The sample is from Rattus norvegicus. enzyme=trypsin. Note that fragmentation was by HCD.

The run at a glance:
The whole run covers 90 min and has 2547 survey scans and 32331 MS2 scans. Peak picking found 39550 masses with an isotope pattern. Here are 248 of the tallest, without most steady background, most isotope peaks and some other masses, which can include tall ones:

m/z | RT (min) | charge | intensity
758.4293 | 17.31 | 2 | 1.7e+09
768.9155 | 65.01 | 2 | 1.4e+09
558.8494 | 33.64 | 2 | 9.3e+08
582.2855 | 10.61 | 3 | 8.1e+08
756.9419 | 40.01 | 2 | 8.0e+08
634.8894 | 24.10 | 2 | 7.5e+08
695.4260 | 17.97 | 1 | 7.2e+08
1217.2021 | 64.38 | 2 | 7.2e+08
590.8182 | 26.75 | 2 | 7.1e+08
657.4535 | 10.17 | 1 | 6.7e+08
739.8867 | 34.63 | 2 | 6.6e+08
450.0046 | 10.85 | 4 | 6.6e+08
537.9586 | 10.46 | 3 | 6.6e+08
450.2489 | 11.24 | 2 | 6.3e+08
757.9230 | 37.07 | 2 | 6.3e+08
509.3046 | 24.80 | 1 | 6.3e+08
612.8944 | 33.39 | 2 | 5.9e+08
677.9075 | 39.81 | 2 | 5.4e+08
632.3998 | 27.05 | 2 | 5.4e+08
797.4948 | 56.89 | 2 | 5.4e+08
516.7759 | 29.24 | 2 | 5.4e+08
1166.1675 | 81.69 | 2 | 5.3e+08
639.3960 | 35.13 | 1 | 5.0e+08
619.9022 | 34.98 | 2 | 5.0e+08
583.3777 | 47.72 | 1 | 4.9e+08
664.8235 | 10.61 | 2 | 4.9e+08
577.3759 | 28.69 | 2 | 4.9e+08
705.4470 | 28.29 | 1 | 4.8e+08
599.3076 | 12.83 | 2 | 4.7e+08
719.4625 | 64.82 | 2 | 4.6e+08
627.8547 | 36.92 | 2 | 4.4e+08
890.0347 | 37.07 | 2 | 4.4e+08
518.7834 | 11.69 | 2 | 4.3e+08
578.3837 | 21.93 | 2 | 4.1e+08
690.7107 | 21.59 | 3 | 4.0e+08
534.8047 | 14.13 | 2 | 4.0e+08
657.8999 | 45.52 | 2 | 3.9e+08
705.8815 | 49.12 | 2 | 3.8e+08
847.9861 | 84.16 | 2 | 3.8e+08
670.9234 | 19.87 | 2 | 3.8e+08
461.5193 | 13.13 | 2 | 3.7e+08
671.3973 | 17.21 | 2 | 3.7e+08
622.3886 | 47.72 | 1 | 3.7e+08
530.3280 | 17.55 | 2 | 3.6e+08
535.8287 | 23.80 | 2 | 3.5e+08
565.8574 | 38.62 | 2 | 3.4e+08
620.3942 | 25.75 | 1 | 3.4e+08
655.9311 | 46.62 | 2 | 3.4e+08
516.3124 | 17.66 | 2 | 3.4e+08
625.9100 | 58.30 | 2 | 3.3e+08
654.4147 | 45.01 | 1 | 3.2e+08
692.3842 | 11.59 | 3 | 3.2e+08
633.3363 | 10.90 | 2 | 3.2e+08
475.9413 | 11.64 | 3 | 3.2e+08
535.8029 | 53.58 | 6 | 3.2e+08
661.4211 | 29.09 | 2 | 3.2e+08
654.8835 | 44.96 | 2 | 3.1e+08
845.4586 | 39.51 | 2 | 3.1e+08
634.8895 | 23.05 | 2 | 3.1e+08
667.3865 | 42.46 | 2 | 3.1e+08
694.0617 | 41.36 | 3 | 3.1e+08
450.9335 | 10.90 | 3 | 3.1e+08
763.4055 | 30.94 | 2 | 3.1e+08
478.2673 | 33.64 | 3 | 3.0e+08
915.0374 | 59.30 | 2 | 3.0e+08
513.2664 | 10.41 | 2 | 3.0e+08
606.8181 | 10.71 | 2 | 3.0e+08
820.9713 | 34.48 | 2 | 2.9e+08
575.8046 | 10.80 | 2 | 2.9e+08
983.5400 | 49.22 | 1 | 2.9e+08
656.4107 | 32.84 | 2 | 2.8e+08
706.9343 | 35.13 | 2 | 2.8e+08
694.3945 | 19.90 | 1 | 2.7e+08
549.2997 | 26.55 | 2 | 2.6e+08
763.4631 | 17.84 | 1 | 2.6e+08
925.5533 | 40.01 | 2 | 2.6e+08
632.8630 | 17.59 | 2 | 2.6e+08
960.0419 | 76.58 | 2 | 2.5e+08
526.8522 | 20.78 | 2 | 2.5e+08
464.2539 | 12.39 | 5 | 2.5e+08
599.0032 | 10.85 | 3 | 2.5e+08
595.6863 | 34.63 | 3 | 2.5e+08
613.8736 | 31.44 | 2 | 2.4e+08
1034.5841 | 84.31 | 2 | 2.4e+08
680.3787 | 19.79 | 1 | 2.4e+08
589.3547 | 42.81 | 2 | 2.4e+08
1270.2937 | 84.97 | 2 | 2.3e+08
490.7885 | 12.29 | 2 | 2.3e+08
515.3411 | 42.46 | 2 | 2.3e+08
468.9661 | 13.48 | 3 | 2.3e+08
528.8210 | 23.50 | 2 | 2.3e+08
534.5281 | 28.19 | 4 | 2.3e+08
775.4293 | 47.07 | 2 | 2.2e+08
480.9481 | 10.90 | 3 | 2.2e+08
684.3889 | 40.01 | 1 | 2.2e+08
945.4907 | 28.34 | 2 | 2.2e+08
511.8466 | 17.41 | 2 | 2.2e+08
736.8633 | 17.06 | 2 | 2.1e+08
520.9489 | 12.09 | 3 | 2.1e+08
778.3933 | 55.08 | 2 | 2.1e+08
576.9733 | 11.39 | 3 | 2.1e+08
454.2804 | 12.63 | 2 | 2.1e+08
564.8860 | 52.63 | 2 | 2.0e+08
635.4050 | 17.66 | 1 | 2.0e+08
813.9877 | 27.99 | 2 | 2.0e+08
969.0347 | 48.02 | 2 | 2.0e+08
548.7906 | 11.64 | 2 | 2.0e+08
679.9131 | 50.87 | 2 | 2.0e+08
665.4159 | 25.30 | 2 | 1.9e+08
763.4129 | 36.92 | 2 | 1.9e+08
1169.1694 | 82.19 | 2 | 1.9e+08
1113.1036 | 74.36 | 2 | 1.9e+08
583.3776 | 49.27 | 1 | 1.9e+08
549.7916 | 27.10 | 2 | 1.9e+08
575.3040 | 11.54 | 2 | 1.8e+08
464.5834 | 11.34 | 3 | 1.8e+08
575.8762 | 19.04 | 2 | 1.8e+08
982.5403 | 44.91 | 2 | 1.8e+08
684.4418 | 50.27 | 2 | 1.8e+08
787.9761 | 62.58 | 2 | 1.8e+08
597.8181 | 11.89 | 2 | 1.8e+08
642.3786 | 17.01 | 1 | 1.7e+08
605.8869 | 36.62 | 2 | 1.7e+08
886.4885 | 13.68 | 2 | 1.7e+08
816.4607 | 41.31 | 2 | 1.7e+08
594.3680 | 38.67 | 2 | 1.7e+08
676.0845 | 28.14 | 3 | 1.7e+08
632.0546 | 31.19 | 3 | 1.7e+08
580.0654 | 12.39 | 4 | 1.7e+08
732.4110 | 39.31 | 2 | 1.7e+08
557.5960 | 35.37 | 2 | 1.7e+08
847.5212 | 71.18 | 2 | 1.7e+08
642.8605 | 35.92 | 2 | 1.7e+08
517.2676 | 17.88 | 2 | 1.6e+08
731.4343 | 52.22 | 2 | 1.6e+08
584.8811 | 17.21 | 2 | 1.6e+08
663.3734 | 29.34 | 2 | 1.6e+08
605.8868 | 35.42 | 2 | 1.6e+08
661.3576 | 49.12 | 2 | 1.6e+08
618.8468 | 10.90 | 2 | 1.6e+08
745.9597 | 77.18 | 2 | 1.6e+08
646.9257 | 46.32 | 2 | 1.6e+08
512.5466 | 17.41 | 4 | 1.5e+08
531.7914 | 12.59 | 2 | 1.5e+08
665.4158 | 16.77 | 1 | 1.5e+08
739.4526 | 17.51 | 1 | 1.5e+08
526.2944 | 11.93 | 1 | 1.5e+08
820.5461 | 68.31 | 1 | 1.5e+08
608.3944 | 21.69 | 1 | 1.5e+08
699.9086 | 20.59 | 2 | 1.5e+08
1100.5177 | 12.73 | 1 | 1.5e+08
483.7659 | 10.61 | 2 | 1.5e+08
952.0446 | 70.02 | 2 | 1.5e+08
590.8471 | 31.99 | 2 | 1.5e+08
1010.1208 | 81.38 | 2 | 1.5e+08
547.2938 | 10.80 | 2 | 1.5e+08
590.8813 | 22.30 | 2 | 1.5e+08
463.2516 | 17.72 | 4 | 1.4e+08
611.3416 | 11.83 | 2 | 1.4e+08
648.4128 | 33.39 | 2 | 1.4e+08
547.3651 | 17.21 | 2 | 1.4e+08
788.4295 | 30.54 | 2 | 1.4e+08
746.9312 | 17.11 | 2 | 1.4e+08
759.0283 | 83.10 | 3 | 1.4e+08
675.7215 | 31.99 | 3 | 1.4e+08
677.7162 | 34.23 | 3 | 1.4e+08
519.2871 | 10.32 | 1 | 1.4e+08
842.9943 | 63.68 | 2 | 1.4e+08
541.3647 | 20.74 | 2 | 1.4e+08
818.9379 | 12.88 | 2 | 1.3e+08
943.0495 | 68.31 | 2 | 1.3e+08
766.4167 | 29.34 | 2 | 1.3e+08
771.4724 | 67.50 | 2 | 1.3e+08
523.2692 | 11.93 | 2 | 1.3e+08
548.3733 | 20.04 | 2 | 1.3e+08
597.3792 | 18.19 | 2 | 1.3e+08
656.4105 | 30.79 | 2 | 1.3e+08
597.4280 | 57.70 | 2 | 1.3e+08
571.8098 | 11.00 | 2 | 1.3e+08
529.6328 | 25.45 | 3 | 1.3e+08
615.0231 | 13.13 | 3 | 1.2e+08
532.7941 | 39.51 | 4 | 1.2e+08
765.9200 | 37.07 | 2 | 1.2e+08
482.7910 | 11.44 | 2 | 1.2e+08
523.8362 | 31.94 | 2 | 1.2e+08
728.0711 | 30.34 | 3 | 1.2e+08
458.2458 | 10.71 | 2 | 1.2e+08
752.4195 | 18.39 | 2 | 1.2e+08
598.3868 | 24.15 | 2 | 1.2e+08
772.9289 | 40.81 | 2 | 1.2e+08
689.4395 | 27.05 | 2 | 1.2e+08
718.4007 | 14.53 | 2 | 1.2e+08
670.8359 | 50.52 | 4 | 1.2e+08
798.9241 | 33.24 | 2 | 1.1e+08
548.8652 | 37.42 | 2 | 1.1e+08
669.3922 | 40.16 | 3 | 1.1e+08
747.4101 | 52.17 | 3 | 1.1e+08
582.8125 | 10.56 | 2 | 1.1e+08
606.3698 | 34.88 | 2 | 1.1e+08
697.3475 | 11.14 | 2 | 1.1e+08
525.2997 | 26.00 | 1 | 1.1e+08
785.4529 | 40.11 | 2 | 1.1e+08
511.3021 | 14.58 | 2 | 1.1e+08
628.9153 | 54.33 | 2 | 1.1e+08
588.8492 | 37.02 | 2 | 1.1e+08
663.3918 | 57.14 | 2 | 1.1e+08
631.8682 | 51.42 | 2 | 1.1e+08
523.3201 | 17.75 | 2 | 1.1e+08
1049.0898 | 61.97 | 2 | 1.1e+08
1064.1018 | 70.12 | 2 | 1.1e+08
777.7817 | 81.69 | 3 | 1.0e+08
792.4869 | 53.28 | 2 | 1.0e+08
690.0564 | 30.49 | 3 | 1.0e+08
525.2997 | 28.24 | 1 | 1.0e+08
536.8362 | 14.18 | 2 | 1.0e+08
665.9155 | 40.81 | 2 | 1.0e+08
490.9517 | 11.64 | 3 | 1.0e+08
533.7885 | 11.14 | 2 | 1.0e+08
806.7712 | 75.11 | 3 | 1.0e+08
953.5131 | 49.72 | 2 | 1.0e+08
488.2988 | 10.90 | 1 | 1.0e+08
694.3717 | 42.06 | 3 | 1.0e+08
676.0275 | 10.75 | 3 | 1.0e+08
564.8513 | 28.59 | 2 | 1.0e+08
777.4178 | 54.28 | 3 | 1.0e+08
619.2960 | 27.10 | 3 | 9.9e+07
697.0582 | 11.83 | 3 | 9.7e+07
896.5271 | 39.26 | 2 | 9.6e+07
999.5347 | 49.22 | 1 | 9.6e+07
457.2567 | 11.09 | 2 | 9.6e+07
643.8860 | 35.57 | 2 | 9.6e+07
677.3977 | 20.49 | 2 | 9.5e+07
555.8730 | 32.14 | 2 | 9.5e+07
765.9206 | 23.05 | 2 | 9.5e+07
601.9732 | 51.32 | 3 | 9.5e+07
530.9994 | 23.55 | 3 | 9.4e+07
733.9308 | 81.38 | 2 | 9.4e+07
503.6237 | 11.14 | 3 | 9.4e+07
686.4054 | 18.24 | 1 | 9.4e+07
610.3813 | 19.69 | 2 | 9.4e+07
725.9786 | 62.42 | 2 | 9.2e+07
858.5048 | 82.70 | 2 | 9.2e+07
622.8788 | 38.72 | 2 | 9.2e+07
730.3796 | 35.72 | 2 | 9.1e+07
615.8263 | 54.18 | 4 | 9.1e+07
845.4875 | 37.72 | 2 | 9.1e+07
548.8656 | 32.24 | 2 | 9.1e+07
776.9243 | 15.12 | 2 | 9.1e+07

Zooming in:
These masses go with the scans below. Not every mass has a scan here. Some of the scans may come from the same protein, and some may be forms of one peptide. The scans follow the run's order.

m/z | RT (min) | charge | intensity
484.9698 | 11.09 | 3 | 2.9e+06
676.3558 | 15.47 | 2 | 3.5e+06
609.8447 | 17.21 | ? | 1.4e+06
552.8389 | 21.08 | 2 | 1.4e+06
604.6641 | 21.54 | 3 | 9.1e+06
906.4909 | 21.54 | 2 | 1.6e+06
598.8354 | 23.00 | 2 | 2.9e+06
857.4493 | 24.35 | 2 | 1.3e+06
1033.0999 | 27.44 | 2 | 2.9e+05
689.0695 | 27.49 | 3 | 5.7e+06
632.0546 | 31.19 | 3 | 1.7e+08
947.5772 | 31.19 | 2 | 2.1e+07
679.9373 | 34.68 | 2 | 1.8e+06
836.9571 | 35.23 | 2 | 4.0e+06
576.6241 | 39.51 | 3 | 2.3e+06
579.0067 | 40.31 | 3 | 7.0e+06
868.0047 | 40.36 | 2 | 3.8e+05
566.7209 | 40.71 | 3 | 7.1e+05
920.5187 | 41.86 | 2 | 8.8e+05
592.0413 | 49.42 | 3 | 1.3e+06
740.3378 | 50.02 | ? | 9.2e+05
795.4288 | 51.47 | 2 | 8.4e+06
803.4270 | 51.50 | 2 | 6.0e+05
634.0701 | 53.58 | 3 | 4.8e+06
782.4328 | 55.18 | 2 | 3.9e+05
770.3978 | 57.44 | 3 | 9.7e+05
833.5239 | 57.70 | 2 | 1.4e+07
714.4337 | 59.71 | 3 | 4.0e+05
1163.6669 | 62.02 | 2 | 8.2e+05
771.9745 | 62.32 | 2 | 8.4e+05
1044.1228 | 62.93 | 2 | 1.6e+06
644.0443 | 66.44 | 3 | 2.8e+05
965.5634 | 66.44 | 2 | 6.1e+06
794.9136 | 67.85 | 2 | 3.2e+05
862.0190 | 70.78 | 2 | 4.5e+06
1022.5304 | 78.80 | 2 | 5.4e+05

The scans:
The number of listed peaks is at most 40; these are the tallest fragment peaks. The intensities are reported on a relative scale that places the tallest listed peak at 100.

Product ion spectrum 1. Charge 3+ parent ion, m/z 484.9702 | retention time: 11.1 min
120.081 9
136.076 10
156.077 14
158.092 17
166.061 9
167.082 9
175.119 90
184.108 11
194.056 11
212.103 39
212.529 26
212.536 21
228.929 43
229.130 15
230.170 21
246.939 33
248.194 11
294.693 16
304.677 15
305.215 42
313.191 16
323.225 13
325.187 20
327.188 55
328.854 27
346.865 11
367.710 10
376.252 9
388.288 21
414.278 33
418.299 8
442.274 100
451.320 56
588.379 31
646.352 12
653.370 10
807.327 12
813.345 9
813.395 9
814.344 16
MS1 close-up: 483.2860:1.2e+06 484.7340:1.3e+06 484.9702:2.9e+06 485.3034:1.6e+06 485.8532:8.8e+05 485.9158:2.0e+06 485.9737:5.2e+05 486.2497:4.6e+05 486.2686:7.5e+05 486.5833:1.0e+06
Likeliest peptide: (tmtpro)-HPNLVHK(tmtpro)
Match confidence: 85%
Other candidates: none of these 15%
Annotation: 451.320 y1, 588.379 y2, 294.693 y2^2, 442.274 b1, 653.370 b3, 327.188 b3^2, 414.278 a1, 325.187 internal PNL, 305.215 cleaved tag

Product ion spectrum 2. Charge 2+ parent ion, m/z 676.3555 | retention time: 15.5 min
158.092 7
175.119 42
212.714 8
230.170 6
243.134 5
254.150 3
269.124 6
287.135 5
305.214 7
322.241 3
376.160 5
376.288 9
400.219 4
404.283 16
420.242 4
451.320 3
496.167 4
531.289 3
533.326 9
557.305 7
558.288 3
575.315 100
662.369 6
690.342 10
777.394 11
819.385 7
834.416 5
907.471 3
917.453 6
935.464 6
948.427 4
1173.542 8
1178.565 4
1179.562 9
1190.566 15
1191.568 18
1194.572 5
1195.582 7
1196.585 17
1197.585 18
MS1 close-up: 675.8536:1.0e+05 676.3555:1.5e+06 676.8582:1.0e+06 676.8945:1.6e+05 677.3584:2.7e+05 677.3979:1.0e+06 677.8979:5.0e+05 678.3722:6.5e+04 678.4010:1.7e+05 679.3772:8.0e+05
Likeliest peptide: (tmtpro)-VEEDGTLER
Match confidence: 99%
Annotation: 175.119 y1, 575.315 y5, 690.342 y6, 819.385 y7, 948.427 y8, 404.283 b1, 533.326 b2, 662.369 b3, 777.394 b4, 834.416 b5, 935.464 b6, 158.092 y1-NH3, 287.135 y2-NH3, 400.219 y3-NH3, 557.305 y5-H2O, 558.288 y5-NH3, 917.453 b6-H2O, 376.288 a1, 907.471 a6, 243.134 internal LE, 305.214 cleaved tag

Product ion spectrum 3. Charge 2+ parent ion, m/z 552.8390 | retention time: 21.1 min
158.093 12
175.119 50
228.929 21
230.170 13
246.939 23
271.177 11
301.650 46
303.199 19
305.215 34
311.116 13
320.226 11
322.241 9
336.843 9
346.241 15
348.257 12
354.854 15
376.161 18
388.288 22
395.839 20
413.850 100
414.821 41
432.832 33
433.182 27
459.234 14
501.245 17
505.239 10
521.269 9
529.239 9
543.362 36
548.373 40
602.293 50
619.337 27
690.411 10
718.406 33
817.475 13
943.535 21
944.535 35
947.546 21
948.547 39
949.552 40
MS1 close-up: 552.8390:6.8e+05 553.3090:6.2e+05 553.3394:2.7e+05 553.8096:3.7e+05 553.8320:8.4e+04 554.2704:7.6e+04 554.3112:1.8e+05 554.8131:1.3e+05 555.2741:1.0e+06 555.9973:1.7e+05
Likeliest peptide: (tmtpro)-AGEGVVLR
Match confidence: 98%
Annotation: 175.119 y1, 543.362 y5, 619.337 b4, 718.406 b5, 817.475 b6, 158.093 y1-NH3, 271.177 y2-NH3, 348.257 a1, 690.411 a5, 305.215 cleaved tag

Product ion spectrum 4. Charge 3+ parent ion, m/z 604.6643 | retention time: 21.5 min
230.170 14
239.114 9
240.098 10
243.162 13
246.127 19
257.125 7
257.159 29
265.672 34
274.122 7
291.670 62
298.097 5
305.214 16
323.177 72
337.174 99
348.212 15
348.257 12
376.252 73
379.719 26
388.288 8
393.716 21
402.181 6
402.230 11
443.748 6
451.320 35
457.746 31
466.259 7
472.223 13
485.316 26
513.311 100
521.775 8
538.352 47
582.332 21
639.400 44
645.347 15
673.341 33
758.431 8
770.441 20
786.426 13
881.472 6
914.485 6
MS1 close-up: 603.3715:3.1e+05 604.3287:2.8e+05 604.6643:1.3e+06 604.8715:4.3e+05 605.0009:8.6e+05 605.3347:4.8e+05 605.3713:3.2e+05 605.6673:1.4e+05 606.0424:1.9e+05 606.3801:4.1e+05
Likeliest peptide: (tmtpro)-AHC(cam)IQQMTSK(tmtpro)
Match confidence: 99%
Annotation: 451.320 y1, 538.352 y2, 639.400 y3, 770.441 y4, 376.252 b1, 513.311 b2, 257.159 b2^2, 673.341 b3, 337.174 b3^2, 786.426 b4, 393.716 b4^2, 914.485 b5, 457.746 b5^2, 521.775 b6^2, 881.472 y5-NH3, 348.257 a1, 485.316 a2, 645.347 a3, 758.431 a4, 246.127 internal C(cam)I-CO, 257.125 internal QQ, 274.122 internal C(cam)I, 298.097 internal HC(cam), 402.181 internal C(cam)IQ, 305.214 cleaved tag

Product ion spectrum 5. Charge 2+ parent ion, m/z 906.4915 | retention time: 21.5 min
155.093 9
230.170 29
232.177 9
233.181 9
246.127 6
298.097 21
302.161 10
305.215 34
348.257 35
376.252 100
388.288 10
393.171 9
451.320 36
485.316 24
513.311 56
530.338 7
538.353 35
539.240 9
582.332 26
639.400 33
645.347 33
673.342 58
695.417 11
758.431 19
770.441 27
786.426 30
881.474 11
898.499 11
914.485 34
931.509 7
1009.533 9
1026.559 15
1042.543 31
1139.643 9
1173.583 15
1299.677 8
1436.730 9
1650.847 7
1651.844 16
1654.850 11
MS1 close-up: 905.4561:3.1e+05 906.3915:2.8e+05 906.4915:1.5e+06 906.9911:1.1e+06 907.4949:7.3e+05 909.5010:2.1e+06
The same neutral mass as scan 4, in a different charge state and at about the same time. Recurring here: that scan's b2, b3, b4, b5, y1, y2, y3 and y4.
Likeliest peptide: (tmtpro)-AHC(cam)IQQMTSK(tmtpro)
Match confidence: 99%
Annotation: 451.320 y1, 538.353 y2, 639.400 y3, 770.441 y4, 898.499 y5, 1026.559 y6, 1139.643 y7, 1299.677 y8, 1436.730 y9, 376.252 b1, 513.311 b2, 673.342 b3, 786.426 b4, 914.485 b5, 1042.543 b6, 1173.583 b7, 881.474 y5-NH3, 1009.533 y6-NH3, 348.257 a1, 485.316 a2, 645.347 a3, 758.431 a4, 298.097 internal HC(cam), 539.240 internal HC(cam)IQ, 305.215 cleaved tag

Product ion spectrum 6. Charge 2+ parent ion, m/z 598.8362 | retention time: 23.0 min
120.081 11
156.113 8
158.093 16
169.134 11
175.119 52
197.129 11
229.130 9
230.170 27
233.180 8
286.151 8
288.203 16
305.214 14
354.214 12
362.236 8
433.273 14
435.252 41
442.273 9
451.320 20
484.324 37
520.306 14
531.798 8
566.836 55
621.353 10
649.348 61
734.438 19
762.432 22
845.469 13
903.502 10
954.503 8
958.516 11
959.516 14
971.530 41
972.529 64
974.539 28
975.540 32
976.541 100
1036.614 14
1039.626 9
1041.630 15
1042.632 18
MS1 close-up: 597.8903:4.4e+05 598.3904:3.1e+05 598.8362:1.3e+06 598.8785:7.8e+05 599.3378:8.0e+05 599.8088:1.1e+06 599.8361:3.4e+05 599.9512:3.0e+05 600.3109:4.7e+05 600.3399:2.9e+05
Likeliest peptide: (tmtpro)-GASEIM(ox)LR
Match confidence: 99%
Annotation: 175.119 y1, 288.203 y2, 362.236 b1, 433.273 b2, 520.306 b3, 649.348 b4, 762.432 b5, 158.093 y1-NH3, 484.324 y4-CH4SO, 845.469 b6-CH4SO, 621.353 a4, 734.438 a5, 566.836 parent-CH4SO^2, 305.214 cleaved tag

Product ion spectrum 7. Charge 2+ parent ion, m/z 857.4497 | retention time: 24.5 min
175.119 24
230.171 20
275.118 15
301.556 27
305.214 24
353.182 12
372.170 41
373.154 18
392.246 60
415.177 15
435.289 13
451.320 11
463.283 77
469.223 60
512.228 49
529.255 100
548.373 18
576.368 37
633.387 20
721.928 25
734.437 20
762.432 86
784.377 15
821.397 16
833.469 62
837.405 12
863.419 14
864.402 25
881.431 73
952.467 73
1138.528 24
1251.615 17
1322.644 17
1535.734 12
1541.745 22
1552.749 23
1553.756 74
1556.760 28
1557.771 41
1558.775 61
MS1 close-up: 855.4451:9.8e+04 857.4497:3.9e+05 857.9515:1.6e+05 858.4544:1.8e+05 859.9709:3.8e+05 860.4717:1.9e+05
Likeliest peptide: (tmtpro)-SALGEAPPGTPPC(cam)R
Match confidence: 99%
Annotation: 175.119 y1, 529.255 y4, 784.377 y7, 881.431 y8, 952.467 y9, 1138.528 y11, 1251.615 y12, 1322.644 y13, 392.246 b1, 463.283 b2, 576.368 b3, 633.387 b4, 762.432 b5, 833.469 b6, 415.177 y3-NH3, 512.228 y4-NH3, 863.419 y8-H2O, 864.402 y8-NH3, 435.289 a2, 548.373 a3, 734.437 a5, 353.182 internal PPGT, 305.214 cleaved tag

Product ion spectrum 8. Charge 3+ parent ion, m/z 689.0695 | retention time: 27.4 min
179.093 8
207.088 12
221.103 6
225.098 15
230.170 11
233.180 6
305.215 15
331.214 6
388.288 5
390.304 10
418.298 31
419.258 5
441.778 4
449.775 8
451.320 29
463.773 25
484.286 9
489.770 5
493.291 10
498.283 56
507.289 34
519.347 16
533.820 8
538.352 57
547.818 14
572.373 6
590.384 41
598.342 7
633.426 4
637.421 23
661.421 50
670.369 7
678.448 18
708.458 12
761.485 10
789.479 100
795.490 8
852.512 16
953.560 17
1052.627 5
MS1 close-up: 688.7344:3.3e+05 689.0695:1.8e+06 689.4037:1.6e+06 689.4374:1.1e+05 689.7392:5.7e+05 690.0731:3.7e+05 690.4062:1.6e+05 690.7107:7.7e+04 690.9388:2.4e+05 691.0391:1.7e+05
Likeliest peptide: (tmtpro)-ITAAQHSVTGSAVSK(tmtpro)
Match confidence: 99%
Annotation: 451.320 y1, 538.352 y2, 637.421 y3, 708.458 y4, 795.490 y5, 852.512 y6, 953.560 y7, 1052.627 y8, 418.298 b1, 519.347 b2, 590.384 b3, 661.421 b4, 789.479 b5, 463.773 b6^2, 507.289 b7^2, 572.373 b3-H2O, 498.283 b7-H2O^2, 547.818 b8-H2O^2, 598.342 b9-H2O^2, 670.369 b11-H2O^2, 390.304 a1, 633.426 a4, 761.485 a5, 207.088 internal HS-H2O, 225.098 internal HS, 305.215 cleaved tag

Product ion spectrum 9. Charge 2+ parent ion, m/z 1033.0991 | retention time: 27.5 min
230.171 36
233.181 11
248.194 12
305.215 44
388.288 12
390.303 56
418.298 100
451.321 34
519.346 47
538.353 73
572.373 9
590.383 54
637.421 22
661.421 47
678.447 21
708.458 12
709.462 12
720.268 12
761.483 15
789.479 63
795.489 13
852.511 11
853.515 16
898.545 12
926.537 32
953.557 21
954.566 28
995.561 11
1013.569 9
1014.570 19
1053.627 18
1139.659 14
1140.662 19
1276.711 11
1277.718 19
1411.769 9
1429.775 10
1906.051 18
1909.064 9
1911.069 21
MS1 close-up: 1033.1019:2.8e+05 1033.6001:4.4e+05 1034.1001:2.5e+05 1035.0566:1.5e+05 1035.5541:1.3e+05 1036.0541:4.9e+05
The same neutral mass as scan 8, at another charge and at about the same time. Shared peaks include scan 8's b5, y1, y2, y3, y4, y5, y6 and y7.
Likeliest peptide: (tmtpro)-ITAAQHSVTGSAVSK(tmtpro)
Match confidence: 99%
Annotation: 451.321 y1, 538.353 y2, 637.421 y3, 708.458 y4, 795.489 y5, 852.511 y6, 953.557 y7, 1139.659 y9, 1276.711 y10, 418.298 b1, 519.346 b2, 590.383 b3, 661.421 b4, 789.479 b5, 926.537 b6, 1013.569 b7, 572.373 b3-H2O, 995.561 b7-H2O, 390.303 a1, 761.483 a5, 898.545 a6, 305.215 cleaved tag, 1140.662 y9 iso1

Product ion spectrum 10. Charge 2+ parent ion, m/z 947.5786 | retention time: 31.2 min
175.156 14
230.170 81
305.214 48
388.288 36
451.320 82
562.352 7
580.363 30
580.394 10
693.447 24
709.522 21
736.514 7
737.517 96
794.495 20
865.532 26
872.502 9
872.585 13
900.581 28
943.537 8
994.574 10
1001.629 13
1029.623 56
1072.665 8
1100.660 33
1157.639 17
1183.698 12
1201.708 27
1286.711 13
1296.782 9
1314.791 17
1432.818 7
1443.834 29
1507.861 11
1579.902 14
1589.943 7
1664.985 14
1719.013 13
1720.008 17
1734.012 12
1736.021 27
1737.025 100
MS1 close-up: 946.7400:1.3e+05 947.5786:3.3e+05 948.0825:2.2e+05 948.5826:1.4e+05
Likeliest peptide: (tmtpro)-K(tmtpro)YEATLEK(tmtpro)
Match confidence: 99%
Annotation: 451.320 y1, 580.363 y2, 693.447 y3, 794.495 y4, 865.532 y5, 994.574 y6, 1157.639 y7, 737.517 b1, 900.581 b2, 1029.623 b3, 1100.660 b4, 1201.708 b5, 1314.791 b6, 1443.834 b7, 562.352 y2-H2O, 1183.698 b5-H2O, 1296.782 b6-H2O, 709.522 a1, 872.585 a2, 1001.629 a3, 1072.665 a4, 305.214 cleaved tag

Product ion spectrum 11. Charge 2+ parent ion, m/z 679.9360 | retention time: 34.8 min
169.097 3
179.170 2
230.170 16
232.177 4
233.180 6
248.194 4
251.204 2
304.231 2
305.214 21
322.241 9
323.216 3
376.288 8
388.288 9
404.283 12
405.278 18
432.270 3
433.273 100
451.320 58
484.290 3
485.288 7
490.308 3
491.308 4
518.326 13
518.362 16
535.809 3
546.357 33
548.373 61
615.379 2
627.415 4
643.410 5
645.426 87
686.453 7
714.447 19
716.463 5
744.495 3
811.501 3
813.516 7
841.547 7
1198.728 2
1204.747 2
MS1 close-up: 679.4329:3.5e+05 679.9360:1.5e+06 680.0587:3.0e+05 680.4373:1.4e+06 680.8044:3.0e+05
Likeliest peptide: (tmtpro)-VNPVPPK(tmtpro)
Match confidence: 75%
Other candidates: none of these 25%
Annotation: 451.320 y1, 548.373 y2, 645.426 y3, 744.495 y4, 841.547 y5, 404.283 b1, 518.326 b2, 615.379 b3, 714.447 b4, 811.501 b5, 627.415 y3-H2O, 376.288 a1, 686.453 a4, 305.214 cleaved tag

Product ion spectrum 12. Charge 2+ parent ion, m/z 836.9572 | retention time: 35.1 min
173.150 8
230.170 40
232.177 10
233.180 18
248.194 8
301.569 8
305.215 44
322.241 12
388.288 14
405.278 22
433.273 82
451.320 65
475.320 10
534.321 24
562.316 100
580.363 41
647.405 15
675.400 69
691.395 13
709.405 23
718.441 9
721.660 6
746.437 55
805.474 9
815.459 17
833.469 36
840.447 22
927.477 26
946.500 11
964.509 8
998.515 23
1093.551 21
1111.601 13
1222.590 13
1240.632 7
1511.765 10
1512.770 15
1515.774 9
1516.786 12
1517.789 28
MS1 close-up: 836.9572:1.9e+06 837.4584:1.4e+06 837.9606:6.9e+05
Likeliest peptide: (tmtpro)-QELASMEEK(tmtpro)
Match confidence: 99%
Annotation: 451.320 y1, 580.363 y2, 709.405 y3, 840.447 y4, 927.477 y5, 998.515 y6, 1111.601 y7, 1240.632 y8, 433.273 b1, 562.316 b2, 675.400 b3, 746.437 b4, 833.469 b5, 964.509 b6, 1093.551 b7, 1222.590 b8, 691.395 y3-H2O, 815.459 b5-H2O, 946.500 b6-H2O, 405.278 a1, 534.321 a2, 647.405 a3, 718.441 a4, 805.474 a5, 305.215 cleaved tag

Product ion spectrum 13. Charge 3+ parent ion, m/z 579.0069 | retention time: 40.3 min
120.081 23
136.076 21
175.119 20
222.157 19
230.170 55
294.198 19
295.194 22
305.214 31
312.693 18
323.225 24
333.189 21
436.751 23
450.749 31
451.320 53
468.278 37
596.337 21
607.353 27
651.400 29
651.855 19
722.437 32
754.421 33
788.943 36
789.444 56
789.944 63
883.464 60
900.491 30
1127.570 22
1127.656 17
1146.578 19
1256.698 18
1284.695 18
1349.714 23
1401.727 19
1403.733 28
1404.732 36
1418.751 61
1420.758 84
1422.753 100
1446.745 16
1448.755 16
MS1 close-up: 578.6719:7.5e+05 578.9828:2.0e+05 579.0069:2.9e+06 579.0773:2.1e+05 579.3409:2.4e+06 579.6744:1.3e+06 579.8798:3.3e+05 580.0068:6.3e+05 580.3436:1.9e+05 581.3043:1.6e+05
Likeliest peptide: (tmtpro)-YRFEIAAEK(tmtpro)
Match confidence: 99%
Annotation: 451.320 y1, 651.400 y3, 722.437 y4, 468.278 b1, 312.693 b2^2, 900.491 b4, 450.749 b4^2, 1284.695 b8, 607.353 b2-NH3, 754.421 b3-NH3, 883.464 b4-NH3, 1256.698 a8, 120.081 imm. F, 136.076 imm. Y, 305.214 cleaved tag

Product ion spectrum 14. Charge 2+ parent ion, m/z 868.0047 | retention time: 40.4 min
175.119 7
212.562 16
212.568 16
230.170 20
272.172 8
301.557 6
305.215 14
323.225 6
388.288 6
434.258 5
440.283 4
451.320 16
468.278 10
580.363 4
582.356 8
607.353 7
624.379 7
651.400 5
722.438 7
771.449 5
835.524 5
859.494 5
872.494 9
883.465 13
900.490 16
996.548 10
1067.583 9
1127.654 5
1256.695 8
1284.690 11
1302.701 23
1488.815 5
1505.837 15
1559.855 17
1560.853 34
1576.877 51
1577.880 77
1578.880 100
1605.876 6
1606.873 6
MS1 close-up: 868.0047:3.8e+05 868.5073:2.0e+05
Same neutral mass as scan 13, at another charge and at about the same time. Recurring here: that scan's b1, b4, b8, y1, y3 and y4.
Likeliest peptide: (tmtpro)-YRFEIAAEK(tmtpro)
Match confidence: 99%
Annotation: 451.320 y1, 580.363 y2, 651.400 y3, 722.438 y4, 835.524 y5, 468.278 b1, 624.379 b2, 771.449 b3, 900.490 b4, 1284.690 b8, 607.353 b2-NH3, 883.465 b4-NH3, 996.548 b5-NH3, 1067.583 b6-NH3, 440.283 a1, 872.494 a4, 1256.695 a8, 859.494 parent-NH3^2, 305.215 cleaved tag

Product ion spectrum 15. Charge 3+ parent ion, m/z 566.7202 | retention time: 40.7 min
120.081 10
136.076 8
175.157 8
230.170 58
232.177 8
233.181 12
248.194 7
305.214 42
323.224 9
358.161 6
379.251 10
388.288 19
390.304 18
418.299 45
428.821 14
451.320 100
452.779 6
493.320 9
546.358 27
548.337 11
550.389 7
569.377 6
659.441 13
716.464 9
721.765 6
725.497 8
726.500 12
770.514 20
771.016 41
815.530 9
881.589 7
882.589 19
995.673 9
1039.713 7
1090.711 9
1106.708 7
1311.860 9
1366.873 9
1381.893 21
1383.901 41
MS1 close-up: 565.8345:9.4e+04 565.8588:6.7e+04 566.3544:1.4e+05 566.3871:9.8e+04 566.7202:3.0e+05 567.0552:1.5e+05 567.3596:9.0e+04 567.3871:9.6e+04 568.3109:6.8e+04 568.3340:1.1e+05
Likeliest peptide: (tmtpro)-LQIGVK(tmtpro)K(tmtpro)
Match confidence: 99%
Annotation: 451.320 y1, 1039.713 y4, 418.299 b1, 546.358 b2, 659.441 b3, 716.464 b4, 815.530 b5, 390.304 a1, 305.214 cleaved tag

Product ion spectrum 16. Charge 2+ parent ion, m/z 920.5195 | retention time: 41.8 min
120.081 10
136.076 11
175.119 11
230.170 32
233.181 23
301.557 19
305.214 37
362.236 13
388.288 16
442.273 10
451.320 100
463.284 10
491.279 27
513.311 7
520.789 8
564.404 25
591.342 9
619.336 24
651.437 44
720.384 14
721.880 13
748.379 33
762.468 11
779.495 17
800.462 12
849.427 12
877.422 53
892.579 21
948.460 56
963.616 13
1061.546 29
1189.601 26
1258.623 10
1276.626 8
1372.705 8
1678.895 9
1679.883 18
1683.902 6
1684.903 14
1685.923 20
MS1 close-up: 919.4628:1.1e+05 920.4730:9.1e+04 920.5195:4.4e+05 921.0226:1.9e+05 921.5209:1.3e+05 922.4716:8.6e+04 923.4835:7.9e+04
Likeliest peptide: (tmtpro)-GEQEEALQSLK(tmtpro)
Match confidence: 99%
Annotation: 451.320 y1, 564.404 y2, 651.437 y3, 779.495 y4, 892.579 y5, 963.616 y6, 362.236 b1, 491.279 b2, 619.336 b3, 748.379 b4, 877.422 b5, 948.460 b6, 1061.546 b7, 1189.601 b8, 1276.626 b9, 762.468 y4-NH3, 1258.623 b9-H2O, 463.284 a2, 591.342 a3, 720.384 a4, 849.427 a5, 305.214 cleaved tag

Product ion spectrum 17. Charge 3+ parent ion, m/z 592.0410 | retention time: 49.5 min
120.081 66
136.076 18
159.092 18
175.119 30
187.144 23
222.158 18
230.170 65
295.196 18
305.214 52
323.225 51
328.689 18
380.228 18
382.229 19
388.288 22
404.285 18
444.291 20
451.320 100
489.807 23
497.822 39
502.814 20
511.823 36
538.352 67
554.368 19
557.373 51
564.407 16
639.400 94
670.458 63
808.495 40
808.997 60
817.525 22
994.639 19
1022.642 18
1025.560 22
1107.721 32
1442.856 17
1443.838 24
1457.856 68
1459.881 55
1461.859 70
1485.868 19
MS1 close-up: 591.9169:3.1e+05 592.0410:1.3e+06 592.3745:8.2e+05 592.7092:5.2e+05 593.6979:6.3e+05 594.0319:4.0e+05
Likeliest peptide: (tmtpro)-RLIFSTITSK(tmtpro)
Match confidence: 90%
Annotation: 451.320 y1, 538.352 y2, 639.400 y3, 1022.642 b6, 511.823 b6^2, 557.373 b2-NH3, 670.458 b3-NH3, 817.525 b4-NH3, 502.814 b6-H2O^2, 994.639 a6, 120.081 imm. F, 305.214 cleaved tag

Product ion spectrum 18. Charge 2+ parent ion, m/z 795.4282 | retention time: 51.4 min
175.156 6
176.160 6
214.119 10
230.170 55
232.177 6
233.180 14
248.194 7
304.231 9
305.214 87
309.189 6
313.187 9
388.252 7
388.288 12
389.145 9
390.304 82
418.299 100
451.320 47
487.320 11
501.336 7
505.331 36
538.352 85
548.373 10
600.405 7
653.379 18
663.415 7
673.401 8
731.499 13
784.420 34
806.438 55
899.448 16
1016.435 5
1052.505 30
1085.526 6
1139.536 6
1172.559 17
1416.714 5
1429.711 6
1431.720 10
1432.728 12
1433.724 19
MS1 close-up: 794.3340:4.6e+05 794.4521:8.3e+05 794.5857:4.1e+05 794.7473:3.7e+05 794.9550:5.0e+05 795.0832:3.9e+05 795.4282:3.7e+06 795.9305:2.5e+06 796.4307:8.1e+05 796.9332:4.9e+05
Likeliest peptide: (tmtpro)-ISWDMDSK(tmtpro)
Match confidence: 99%
Annotation: 451.320 y1, 538.352 y2, 653.379 y3, 784.420 y4, 899.448 y5, 1085.526 y6, 1172.559 y7, 418.299 b1, 505.331 b2, 806.438 b4, 1052.505 b6, 1139.536 b7, 487.320 b2-H2O, 673.401 b3-H2O, 390.304 a1, 663.415 a3, 389.145 internal SWD, 305.214 cleaved tag

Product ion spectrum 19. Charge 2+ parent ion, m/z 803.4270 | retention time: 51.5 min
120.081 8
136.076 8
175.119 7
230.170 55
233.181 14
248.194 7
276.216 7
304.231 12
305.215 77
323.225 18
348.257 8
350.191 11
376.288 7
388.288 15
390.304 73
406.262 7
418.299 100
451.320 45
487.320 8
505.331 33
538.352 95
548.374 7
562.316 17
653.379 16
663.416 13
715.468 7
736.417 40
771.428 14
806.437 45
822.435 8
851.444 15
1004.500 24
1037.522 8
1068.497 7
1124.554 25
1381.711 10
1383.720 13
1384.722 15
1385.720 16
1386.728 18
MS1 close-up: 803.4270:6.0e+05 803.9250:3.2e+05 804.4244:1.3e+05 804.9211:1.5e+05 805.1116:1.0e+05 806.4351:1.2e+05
Compared with scan 18, this peptide measures about 16.00 Da heavier. Shared peaks include that scan's b1, b2, b4, y1, y2 and y3. Shifted by that mass: that scan's b6 to 1068.497.
Likeliest peptide: (tmtpro)-ISWDM(ox)DSK(tmtpro)
Match confidence: 99%
Annotation: 451.320 y1, 538.352 y2, 653.379 y3, 418.299 b1, 505.331 b2, 806.437 b4, 1068.497 b6, 736.417 y4-CH4SO, 851.444 y5-CH4SO, 1037.522 y6-CH4SO, 1124.554 y7-CH4SO, 487.320 b2-H2O, 1004.500 b6-CH4SO, 390.304 a1, 663.416 a3, 771.428 parent-CH4SO^2, 305.215 cleaved tag

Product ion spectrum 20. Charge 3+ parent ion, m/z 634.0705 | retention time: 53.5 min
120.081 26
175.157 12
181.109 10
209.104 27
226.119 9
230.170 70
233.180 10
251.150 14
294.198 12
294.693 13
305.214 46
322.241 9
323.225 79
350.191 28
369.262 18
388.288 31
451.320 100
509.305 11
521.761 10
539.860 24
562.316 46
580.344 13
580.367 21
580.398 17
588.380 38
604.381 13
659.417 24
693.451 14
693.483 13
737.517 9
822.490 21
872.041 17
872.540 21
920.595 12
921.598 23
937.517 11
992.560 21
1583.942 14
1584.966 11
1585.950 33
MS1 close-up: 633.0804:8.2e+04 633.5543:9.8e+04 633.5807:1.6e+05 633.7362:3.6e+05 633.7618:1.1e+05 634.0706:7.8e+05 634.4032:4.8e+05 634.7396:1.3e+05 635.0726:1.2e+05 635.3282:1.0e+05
Likeliest peptide: (tmtpro)-K(tmtpro)ILDELEK(tmtpro)
Match confidence: 99%
Annotation: 451.320 y1, 580.367 y2, 693.451 y3, 822.490 y4, 937.517 y5, 737.517 b1, 369.262 b1^2, 539.860 b4^2, 604.381 b5^2, 305.214 cleaved tag

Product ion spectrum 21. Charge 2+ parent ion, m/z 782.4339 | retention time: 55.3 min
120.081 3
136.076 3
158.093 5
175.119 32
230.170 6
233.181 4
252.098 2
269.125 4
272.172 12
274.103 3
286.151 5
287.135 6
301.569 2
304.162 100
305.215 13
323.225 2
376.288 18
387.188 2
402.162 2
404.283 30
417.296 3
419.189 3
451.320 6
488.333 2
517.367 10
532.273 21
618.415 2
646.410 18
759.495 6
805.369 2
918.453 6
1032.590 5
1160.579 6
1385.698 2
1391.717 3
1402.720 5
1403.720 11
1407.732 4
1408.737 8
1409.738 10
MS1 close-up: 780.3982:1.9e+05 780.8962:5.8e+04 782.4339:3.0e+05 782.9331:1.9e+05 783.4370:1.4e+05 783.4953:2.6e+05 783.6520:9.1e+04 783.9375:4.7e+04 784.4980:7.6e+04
Likeliest peptide: (tmtpro)-VLEITGDIDER
Match confidence: 99%
Annotation: 175.119 y1, 304.162 y2, 419.189 y3, 532.273 y4, 805.369 y7, 918.453 y8, 1160.579 y10, 404.283 b1, 517.367 b2, 646.410 b3, 759.495 b4, 1032.590 b7, 158.093 y1-NH3, 286.151 y2-H2O, 287.135 y2-NH3, 402.162 y3-NH3, 376.288 a1, 618.415 a3, 274.103 internal TGD, 387.188 internal ITGD, 305.215 cleaved tag

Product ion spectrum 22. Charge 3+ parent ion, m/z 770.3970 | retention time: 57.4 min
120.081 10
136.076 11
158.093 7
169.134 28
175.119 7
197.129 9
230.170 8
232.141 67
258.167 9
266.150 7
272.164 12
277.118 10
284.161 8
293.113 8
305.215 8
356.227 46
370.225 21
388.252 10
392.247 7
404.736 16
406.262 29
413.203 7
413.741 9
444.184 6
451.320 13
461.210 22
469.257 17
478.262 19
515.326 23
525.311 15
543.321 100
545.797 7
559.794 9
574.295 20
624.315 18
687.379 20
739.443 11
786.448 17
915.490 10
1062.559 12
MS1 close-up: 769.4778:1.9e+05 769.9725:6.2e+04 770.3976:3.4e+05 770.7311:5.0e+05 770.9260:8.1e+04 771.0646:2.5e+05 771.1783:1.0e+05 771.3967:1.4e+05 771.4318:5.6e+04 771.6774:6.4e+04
Likeliest peptide: (tmtpro)-THPVSEYEFEVIIGGDGR
Match confidence: 99%
Annotation: 175.119 y1, 232.141 y2, 461.210 y5, 574.295 y6, 687.379 y7, 786.448 y8, 915.490 y9, 1062.559 y10, 406.262 b1, 543.321 b2, 272.164 b2^2, 739.443 b4, 370.225 b4^2, 413.741 b5^2, 478.262 b6^2, 559.794 b7^2, 624.315 b8^2, 158.093 y1-NH3, 444.184 y5-NH3, 525.311 b2-H2O, 404.736 b5-H2O^2, 469.257 b6-H2O^2, 515.326 a2, 169.134 internal PV-CO, 197.129 internal PV, 266.150 internal PVS-H2O, 277.118 internal EF, 284.161 internal PVS, 293.113 internal EY, 413.203 internal PVSE, 120.081 imm. F, 136.076 imm. Y, 305.215 cleaved tag

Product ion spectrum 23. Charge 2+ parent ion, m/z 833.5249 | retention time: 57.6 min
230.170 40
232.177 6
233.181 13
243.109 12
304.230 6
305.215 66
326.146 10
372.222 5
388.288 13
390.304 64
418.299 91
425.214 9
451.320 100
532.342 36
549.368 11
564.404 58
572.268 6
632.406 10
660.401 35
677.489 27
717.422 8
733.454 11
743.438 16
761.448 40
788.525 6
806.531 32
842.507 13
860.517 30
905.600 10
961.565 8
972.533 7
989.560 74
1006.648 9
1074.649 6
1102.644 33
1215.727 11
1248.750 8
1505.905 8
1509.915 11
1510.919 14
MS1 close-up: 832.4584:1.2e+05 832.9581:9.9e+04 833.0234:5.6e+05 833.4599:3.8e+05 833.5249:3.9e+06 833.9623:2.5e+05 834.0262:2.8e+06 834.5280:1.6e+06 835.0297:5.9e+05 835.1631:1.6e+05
Likeliest peptide: (tmtpro)-INQTVEILK(tmtpro)
Match confidence: 99%
Annotation: 451.320 y1, 564.404 y2, 677.489 y3, 806.531 y4, 905.600 y5, 1006.648 y6, 1248.750 y8, 418.299 b1, 532.342 b2, 660.401 b3, 761.448 b4, 860.517 b5, 989.560 b6, 1102.644 b7, 1215.727 b8, 788.525 y4-H2O, 743.438 b4-H2O, 842.507 b5-H2O, 972.533 b6-NH3, 390.304 a1, 632.406 a3, 733.454 a4, 961.565 a6, 1074.649 a7, 243.109 internal NQ, 305.215 cleaved tag

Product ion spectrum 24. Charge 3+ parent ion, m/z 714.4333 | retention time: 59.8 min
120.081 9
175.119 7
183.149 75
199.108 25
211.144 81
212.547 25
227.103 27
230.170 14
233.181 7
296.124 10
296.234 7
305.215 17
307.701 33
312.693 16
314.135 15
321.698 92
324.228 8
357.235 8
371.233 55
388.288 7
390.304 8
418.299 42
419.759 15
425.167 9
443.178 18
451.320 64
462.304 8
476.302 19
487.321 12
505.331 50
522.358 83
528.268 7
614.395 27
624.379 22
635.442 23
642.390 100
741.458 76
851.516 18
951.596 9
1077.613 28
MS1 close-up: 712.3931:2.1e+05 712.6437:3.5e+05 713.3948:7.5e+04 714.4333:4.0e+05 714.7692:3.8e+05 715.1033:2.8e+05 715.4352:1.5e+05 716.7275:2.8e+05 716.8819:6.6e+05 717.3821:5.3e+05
Likeliest peptide: (tmtpro)-LSHVPLIPESEIAK(tmtpro)
Match confidence: 99%
Annotation: 451.320 y1, 522.358 y2, 635.442 y3, 851.516 y5, 1077.613 y7, 418.299 b1, 505.331 b2, 642.390 b3, 321.698 b3^2, 741.458 b4, 371.233 b4^2, 419.759 b5^2, 951.596 b6, 476.302 b6^2, 487.321 b2-H2O, 624.379 b3-H2O, 312.693 b3-H2O^2, 390.304 a1, 614.395 a3, 183.149 internal PL-CO, 199.108 internal PE-CO, 211.144 internal PL, 227.103 internal PE, 296.124 internal PES-H2O, 314.135 internal PES, 324.228 internal PLI, 443.178 internal PESE, 305.215 cleaved tag

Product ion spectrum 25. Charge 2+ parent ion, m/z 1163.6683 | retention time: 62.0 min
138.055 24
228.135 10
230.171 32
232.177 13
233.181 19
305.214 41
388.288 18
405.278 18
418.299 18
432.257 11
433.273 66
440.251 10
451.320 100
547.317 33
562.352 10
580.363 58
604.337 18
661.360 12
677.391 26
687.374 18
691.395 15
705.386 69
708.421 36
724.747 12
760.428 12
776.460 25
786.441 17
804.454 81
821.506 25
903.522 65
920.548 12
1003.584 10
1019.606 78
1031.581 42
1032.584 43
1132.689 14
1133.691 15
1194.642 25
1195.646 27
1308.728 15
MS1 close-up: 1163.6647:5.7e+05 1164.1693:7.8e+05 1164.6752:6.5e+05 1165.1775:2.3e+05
Likeliest peptide: (tmtpro)-QNGTVVQYLPTLQEK(tmtpro)
Match confidence: 99%
Annotation: 451.320 y1, 580.363 y2, 708.421 y3, 821.506 y4, 1019.606 y6, 1132.689 y7, 433.273 b1, 547.317 b2, 604.337 b3, 705.386 b4, 804.454 b5, 903.522 b6, 1031.581 b7, 1194.642 b8, 562.352 y2-H2O, 691.395 y3-NH3, 687.374 b4-H2O, 786.441 b5-H2O, 405.278 a1, 677.391 a4, 776.460 a5, 1003.584 a7, 228.135 internal VQ, 440.251 internal PTLQ, 305.214 cleaved tag, 1032.584 b7 iso1, 1133.691 y7 iso1, 1195.646 b8 iso1

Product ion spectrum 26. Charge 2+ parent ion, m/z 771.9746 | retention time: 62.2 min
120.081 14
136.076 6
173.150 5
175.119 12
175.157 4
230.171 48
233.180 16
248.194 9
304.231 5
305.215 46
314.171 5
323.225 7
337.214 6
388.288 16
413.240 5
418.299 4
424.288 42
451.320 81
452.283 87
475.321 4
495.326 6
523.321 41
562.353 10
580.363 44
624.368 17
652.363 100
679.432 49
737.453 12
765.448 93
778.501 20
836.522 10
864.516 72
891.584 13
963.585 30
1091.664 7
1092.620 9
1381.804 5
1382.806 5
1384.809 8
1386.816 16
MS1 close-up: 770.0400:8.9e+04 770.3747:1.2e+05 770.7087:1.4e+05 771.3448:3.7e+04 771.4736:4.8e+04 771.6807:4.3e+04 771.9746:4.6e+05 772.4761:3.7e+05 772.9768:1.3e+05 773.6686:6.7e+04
Likeliest peptide: (tmtpro)-FAELVVEK(tmtpro)
Match confidence: 99%
Annotation: 451.320 y1, 580.363 y2, 679.432 y3, 778.501 y4, 891.584 y5, 1091.664 y7, 452.283 b1, 523.321 b2, 652.363 b3, 765.448 b4, 864.516 b5, 963.585 b6, 1092.620 b7, 562.353 y2-H2O, 424.288 a1, 495.326 a2, 624.368 a3, 737.453 a4, 836.522 a5, 314.171 internal AEL, 413.240 internal AELV, 120.081 imm. F, 305.215 cleaved tag

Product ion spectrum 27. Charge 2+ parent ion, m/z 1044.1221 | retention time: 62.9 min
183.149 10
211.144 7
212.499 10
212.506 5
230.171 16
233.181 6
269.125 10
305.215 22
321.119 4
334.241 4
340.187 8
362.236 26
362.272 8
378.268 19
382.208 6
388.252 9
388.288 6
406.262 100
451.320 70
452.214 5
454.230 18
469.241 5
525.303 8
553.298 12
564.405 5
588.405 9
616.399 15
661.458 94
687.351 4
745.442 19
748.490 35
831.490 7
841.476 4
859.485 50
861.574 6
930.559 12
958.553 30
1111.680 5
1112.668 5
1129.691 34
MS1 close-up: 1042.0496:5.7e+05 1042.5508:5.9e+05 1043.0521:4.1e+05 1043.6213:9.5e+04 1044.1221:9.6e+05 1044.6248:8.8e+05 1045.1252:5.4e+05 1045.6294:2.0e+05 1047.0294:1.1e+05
Likeliest peptide: (tmtpro)-TPLENVPGNLSPIK(tmtpro)
Match confidence: 99%
Annotation: 451.320 y1, 564.405 y2, 661.458 y3, 748.490 y4, 861.574 y5, 1129.691 y8, 406.262 b1, 616.399 b3, 745.442 b4, 859.485 b5, 958.553 b6, 1111.680 y8-H2O, 1112.668 y8-NH3, 841.476 b5-H2O, 378.268 a1, 588.405 a3, 831.490 a5, 930.559 a6, 183.149 internal PL-CO, 211.144 internal PL, 269.125 internal PGN, 340.187 internal PLE, 382.208 internal PGNL, 454.230 internal PLEN, 469.241 internal PGNLS, 553.298 internal PLENV, 305.215 cleaved tag

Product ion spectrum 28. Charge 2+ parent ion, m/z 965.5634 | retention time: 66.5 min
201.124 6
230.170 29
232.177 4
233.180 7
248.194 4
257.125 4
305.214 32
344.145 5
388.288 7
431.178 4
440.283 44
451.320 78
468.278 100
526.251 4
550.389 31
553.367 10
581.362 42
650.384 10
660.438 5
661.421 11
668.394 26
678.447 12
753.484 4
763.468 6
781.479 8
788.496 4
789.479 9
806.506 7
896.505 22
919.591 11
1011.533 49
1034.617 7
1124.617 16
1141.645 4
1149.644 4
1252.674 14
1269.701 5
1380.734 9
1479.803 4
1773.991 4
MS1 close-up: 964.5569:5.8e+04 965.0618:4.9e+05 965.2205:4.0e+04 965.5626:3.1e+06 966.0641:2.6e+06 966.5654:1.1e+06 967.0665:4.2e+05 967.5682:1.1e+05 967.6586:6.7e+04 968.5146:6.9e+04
Likeliest peptide: (tmtpro)-YISLDDLQQVK(tmtpro)
Match confidence: 99%
Annotation: 451.320 y1, 550.389 y2, 678.447 y3, 806.506 y4, 919.591 y5, 1034.617 y6, 1149.644 y7, 468.278 b1, 581.362 b2, 668.394 b3, 781.479 b4, 896.505 b5, 1011.533 b6, 1124.617 b7, 1252.674 b8, 1380.734 b9, 1479.803 b10, 660.438 y3-H2O, 661.421 y3-NH3, 788.496 y4-H2O, 789.479 y4-NH3, 650.384 b3-H2O, 763.468 b4-H2O, 440.283 a1, 553.367 a2, 753.484 a4, 201.124 internal IS, 257.125 internal QQ, 344.145 internal LDD, 431.178 internal SLDD, 305.214 cleaved tag

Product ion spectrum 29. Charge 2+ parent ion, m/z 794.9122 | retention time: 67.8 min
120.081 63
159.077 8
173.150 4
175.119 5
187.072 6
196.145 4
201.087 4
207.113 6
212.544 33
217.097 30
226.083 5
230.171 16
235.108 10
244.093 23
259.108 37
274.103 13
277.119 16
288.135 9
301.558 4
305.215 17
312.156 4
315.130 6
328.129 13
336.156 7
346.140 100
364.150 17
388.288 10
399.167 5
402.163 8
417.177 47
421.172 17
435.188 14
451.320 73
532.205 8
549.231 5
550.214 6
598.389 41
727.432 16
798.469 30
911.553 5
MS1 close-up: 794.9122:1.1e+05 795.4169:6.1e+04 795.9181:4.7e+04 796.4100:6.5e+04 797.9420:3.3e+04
Likeliest peptide: (ac)-SFSADQIAEFK(tmtpro)
Match confidence: 99%
Annotation: 451.320 y1, 598.389 y2, 727.432 y3, 798.469 y4, 911.553 y5, 277.119 b2, 364.150 b3, 435.188 b4, 550.214 b5, 259.108 b2-H2O, 346.140 b3-H2O, 417.177 b4-H2O, 532.205 b5-H2O, 336.156 a3, 159.077 internal SA, 187.072 internal AD, 201.087 internal AE, 207.113 internal FS-CO, 217.097 internal FS-H2O, 235.108 internal FS, 244.093 internal DQ, 274.103 internal SAD, 315.130 internal ADQ, 402.163 internal SADQ, 421.172 internal FSAD, 120.081 imm. F, 305.215 cleaved tag

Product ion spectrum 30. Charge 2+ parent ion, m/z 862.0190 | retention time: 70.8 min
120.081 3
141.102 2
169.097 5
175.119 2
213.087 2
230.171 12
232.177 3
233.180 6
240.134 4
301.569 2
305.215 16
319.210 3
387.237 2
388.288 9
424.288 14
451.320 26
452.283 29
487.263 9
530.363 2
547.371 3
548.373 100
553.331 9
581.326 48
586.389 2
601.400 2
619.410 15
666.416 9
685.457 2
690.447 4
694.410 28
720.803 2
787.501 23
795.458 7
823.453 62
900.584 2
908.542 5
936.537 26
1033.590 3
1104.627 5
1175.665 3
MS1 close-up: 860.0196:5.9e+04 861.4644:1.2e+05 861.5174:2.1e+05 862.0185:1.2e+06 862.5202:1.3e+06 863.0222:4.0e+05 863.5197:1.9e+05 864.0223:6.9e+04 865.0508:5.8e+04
Likeliest peptide: (tmtpro)-FEIELPAAPK(tmtpro)
Match confidence: 99%
Annotation: 451.320 y1, 548.373 y2, 619.410 y3, 690.447 y4, 787.501 y5, 900.584 y6, 452.283 b1, 581.326 b2, 694.410 b3, 823.453 b4, 936.537 b5, 1033.590 b6, 1104.627 b7, 1175.665 b8, 530.363 y2-H2O, 601.400 y3-H2O, 424.288 a1, 553.331 a2, 666.416 a3, 795.458 a4, 908.542 a5, 141.102 internal PA-CO, 169.097 internal PA, 240.134 internal PAA, 120.081 imm. F, 305.215 cleaved tag

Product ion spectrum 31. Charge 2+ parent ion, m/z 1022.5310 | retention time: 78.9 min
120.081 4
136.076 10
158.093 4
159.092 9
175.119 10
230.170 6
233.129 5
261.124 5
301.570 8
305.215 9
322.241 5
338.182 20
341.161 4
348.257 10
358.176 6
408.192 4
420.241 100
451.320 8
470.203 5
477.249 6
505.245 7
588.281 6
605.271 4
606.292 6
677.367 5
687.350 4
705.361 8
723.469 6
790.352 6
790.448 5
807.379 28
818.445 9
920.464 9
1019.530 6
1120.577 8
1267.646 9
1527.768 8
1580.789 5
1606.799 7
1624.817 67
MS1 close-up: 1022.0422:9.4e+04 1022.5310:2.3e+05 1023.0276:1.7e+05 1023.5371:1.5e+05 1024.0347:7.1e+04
Likeliest peptide: (tmtpro)-DPPYFTVLPGWEYR
Match confidence: 99%
Annotation: 175.119 y1, 338.182 y2, 807.379 y6, 920.464 y7, 1019.530 y8, 1120.577 y9, 1267.646 y10, 1527.768 y12, 1624.817 y13, 420.241 b1, 158.093 y1-NH3, 790.352 y6-NH3, 1606.799 y13-H2O, 233.129 internal PY-CO, 261.124 internal PY, 341.161 internal PGW, 358.176 internal PPY, 408.192 internal PYF, 470.203 internal PGWE, 505.245 internal PPYF, 606.292 internal PPYFT, 705.361 internal PPYFTV, 120.081 imm. F, 136.076 imm. Y, 159.092 imm. W, 305.215 cleaved tag

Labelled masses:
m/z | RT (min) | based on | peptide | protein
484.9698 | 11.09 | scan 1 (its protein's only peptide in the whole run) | (tmtpro)-HPNLVHK(tmtpro) | Agl (rests on one peptide)
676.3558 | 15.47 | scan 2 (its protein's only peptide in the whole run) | (tmtpro)-VEEDGTLER | Slc6a13 (rests on one peptide)
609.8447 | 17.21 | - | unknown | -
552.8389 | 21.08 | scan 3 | (tmtpro)-AGEGVVLR | Igsf9b
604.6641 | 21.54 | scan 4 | (tmtpro)-AHC(cam)IQQMTSK(tmtpro) | Septin5
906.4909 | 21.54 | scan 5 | (tmtpro)-AHC(cam)IQQMTSK(tmtpro) | Septin5
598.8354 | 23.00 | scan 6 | (tmtpro)-GASEIM(ox)LR | Atp2b4
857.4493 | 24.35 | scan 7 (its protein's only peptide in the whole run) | (tmtpro)-SALGEAPPGTPPC(cam)R | Zfp428 (rests on one peptide)
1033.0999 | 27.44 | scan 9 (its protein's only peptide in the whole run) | (tmtpro)-ITAAQHSVTGSAVSK(tmtpro) | Picalm (rests on one peptide)
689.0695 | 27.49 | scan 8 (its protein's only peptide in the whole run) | (tmtpro)-ITAAQHSVTGSAVSK(tmtpro) | Picalm (rests on one peptide)
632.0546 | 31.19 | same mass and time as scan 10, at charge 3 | (tmtpro)-K(tmtpro)YEATLEK(tmtpro) | Alb
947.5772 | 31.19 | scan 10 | (tmtpro)-K(tmtpro)YEATLEK(tmtpro) | Alb
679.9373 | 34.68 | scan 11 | (tmtpro)-VNPVPPK(tmtpro) (uncertain) | -
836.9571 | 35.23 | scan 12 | (tmtpro)-QELASMEEK(tmtpro) | Tmcc2
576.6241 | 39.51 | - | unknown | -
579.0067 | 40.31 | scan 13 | (tmtpro)-YRFEIAAEK(tmtpro) | Phyhipl
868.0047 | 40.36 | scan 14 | (tmtpro)-YRFEIAAEK(tmtpro) | Phyhipl
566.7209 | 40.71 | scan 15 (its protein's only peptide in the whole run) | (tmtpro)-LQIGVK(tmtpro)K(tmtpro) | Fkbp2 (rests on one peptide)
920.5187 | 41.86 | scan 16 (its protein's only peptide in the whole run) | (tmtpro)-GEQEEALQSLK(tmtpro) | Ifit1 (rests on one peptide)
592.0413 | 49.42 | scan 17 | (tmtpro)-RLIFSTITSK(tmtpro) | Psmc4
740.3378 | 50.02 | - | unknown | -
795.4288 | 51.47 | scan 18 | (tmtpro)-ISWDMDSK(tmtpro) | Phyhipl
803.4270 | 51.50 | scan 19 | (tmtpro)-ISWDM(ox)DSK(tmtpro) | Phyhipl
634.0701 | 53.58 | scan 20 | (tmtpro)-K(tmtpro)ILDELEK(tmtpro) | Gdap1
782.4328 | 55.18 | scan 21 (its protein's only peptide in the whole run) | (tmtpro)-VLEITGDIDER | Bche (rests on one peptide)
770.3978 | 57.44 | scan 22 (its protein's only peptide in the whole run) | (tmtpro)-THPVSEYEFEVIIGGDGR | Mical3 (rests on one peptide)
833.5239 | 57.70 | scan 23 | (tmtpro)-INQTVEILK(tmtpro) | Septin5
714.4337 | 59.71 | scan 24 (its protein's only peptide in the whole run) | (tmtpro)-LSHVPLIPESEIAK(tmtpro) | Fbxo38 (rests on one peptide)
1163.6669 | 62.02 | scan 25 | (tmtpro)-QNGTVVQYLPTLQEK(tmtpro) | Nup214
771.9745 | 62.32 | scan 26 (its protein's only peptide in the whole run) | (tmtpro)-FAELVVEK(tmtpro) | Pcdh19 (rests on one peptide)
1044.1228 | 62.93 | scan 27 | (tmtpro)-TPLENVPGNLSPIK(tmtpro) | Nbea
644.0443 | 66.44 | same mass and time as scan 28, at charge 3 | (tmtpro)-YISLDDLQQVK(tmtpro) | Enpp6
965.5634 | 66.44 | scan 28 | (tmtpro)-YISLDDLQQVK(tmtpro) | Enpp6
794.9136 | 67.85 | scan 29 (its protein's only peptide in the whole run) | (ac)-SFSADQIAEFK(tmtpro) | Mlc3 (rests on one peptide)
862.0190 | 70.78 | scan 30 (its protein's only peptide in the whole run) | (tmtpro)-FEIELPAAPK(tmtpro) | Rmc1 (rests on one peptide)
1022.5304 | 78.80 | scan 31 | (tmtpro)-DPPYFTVLPGWEYR | Igsf9b

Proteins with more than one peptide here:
- Scans 3 and 31: 2 peptides of Protein turtle homolog B (Igsf9b, D3ZB51). These scans cover residues 37-44 and 418-431 of its 1328 residues.
- Scans 4, 5 and 23: 2 peptides of Septin-5 (Septin5, Q9JJM9). These scans cover residues 82-90 and 309-318 of its 369 residues.
- Scans 13, 14, 18 and 19: 2 peptides of Phytanoyl-CoA hydroxylase-interacting protein-like (Phyhipl, Q6AYN4). These scans cover residues 67-74 and 249-257 of its 375 residues.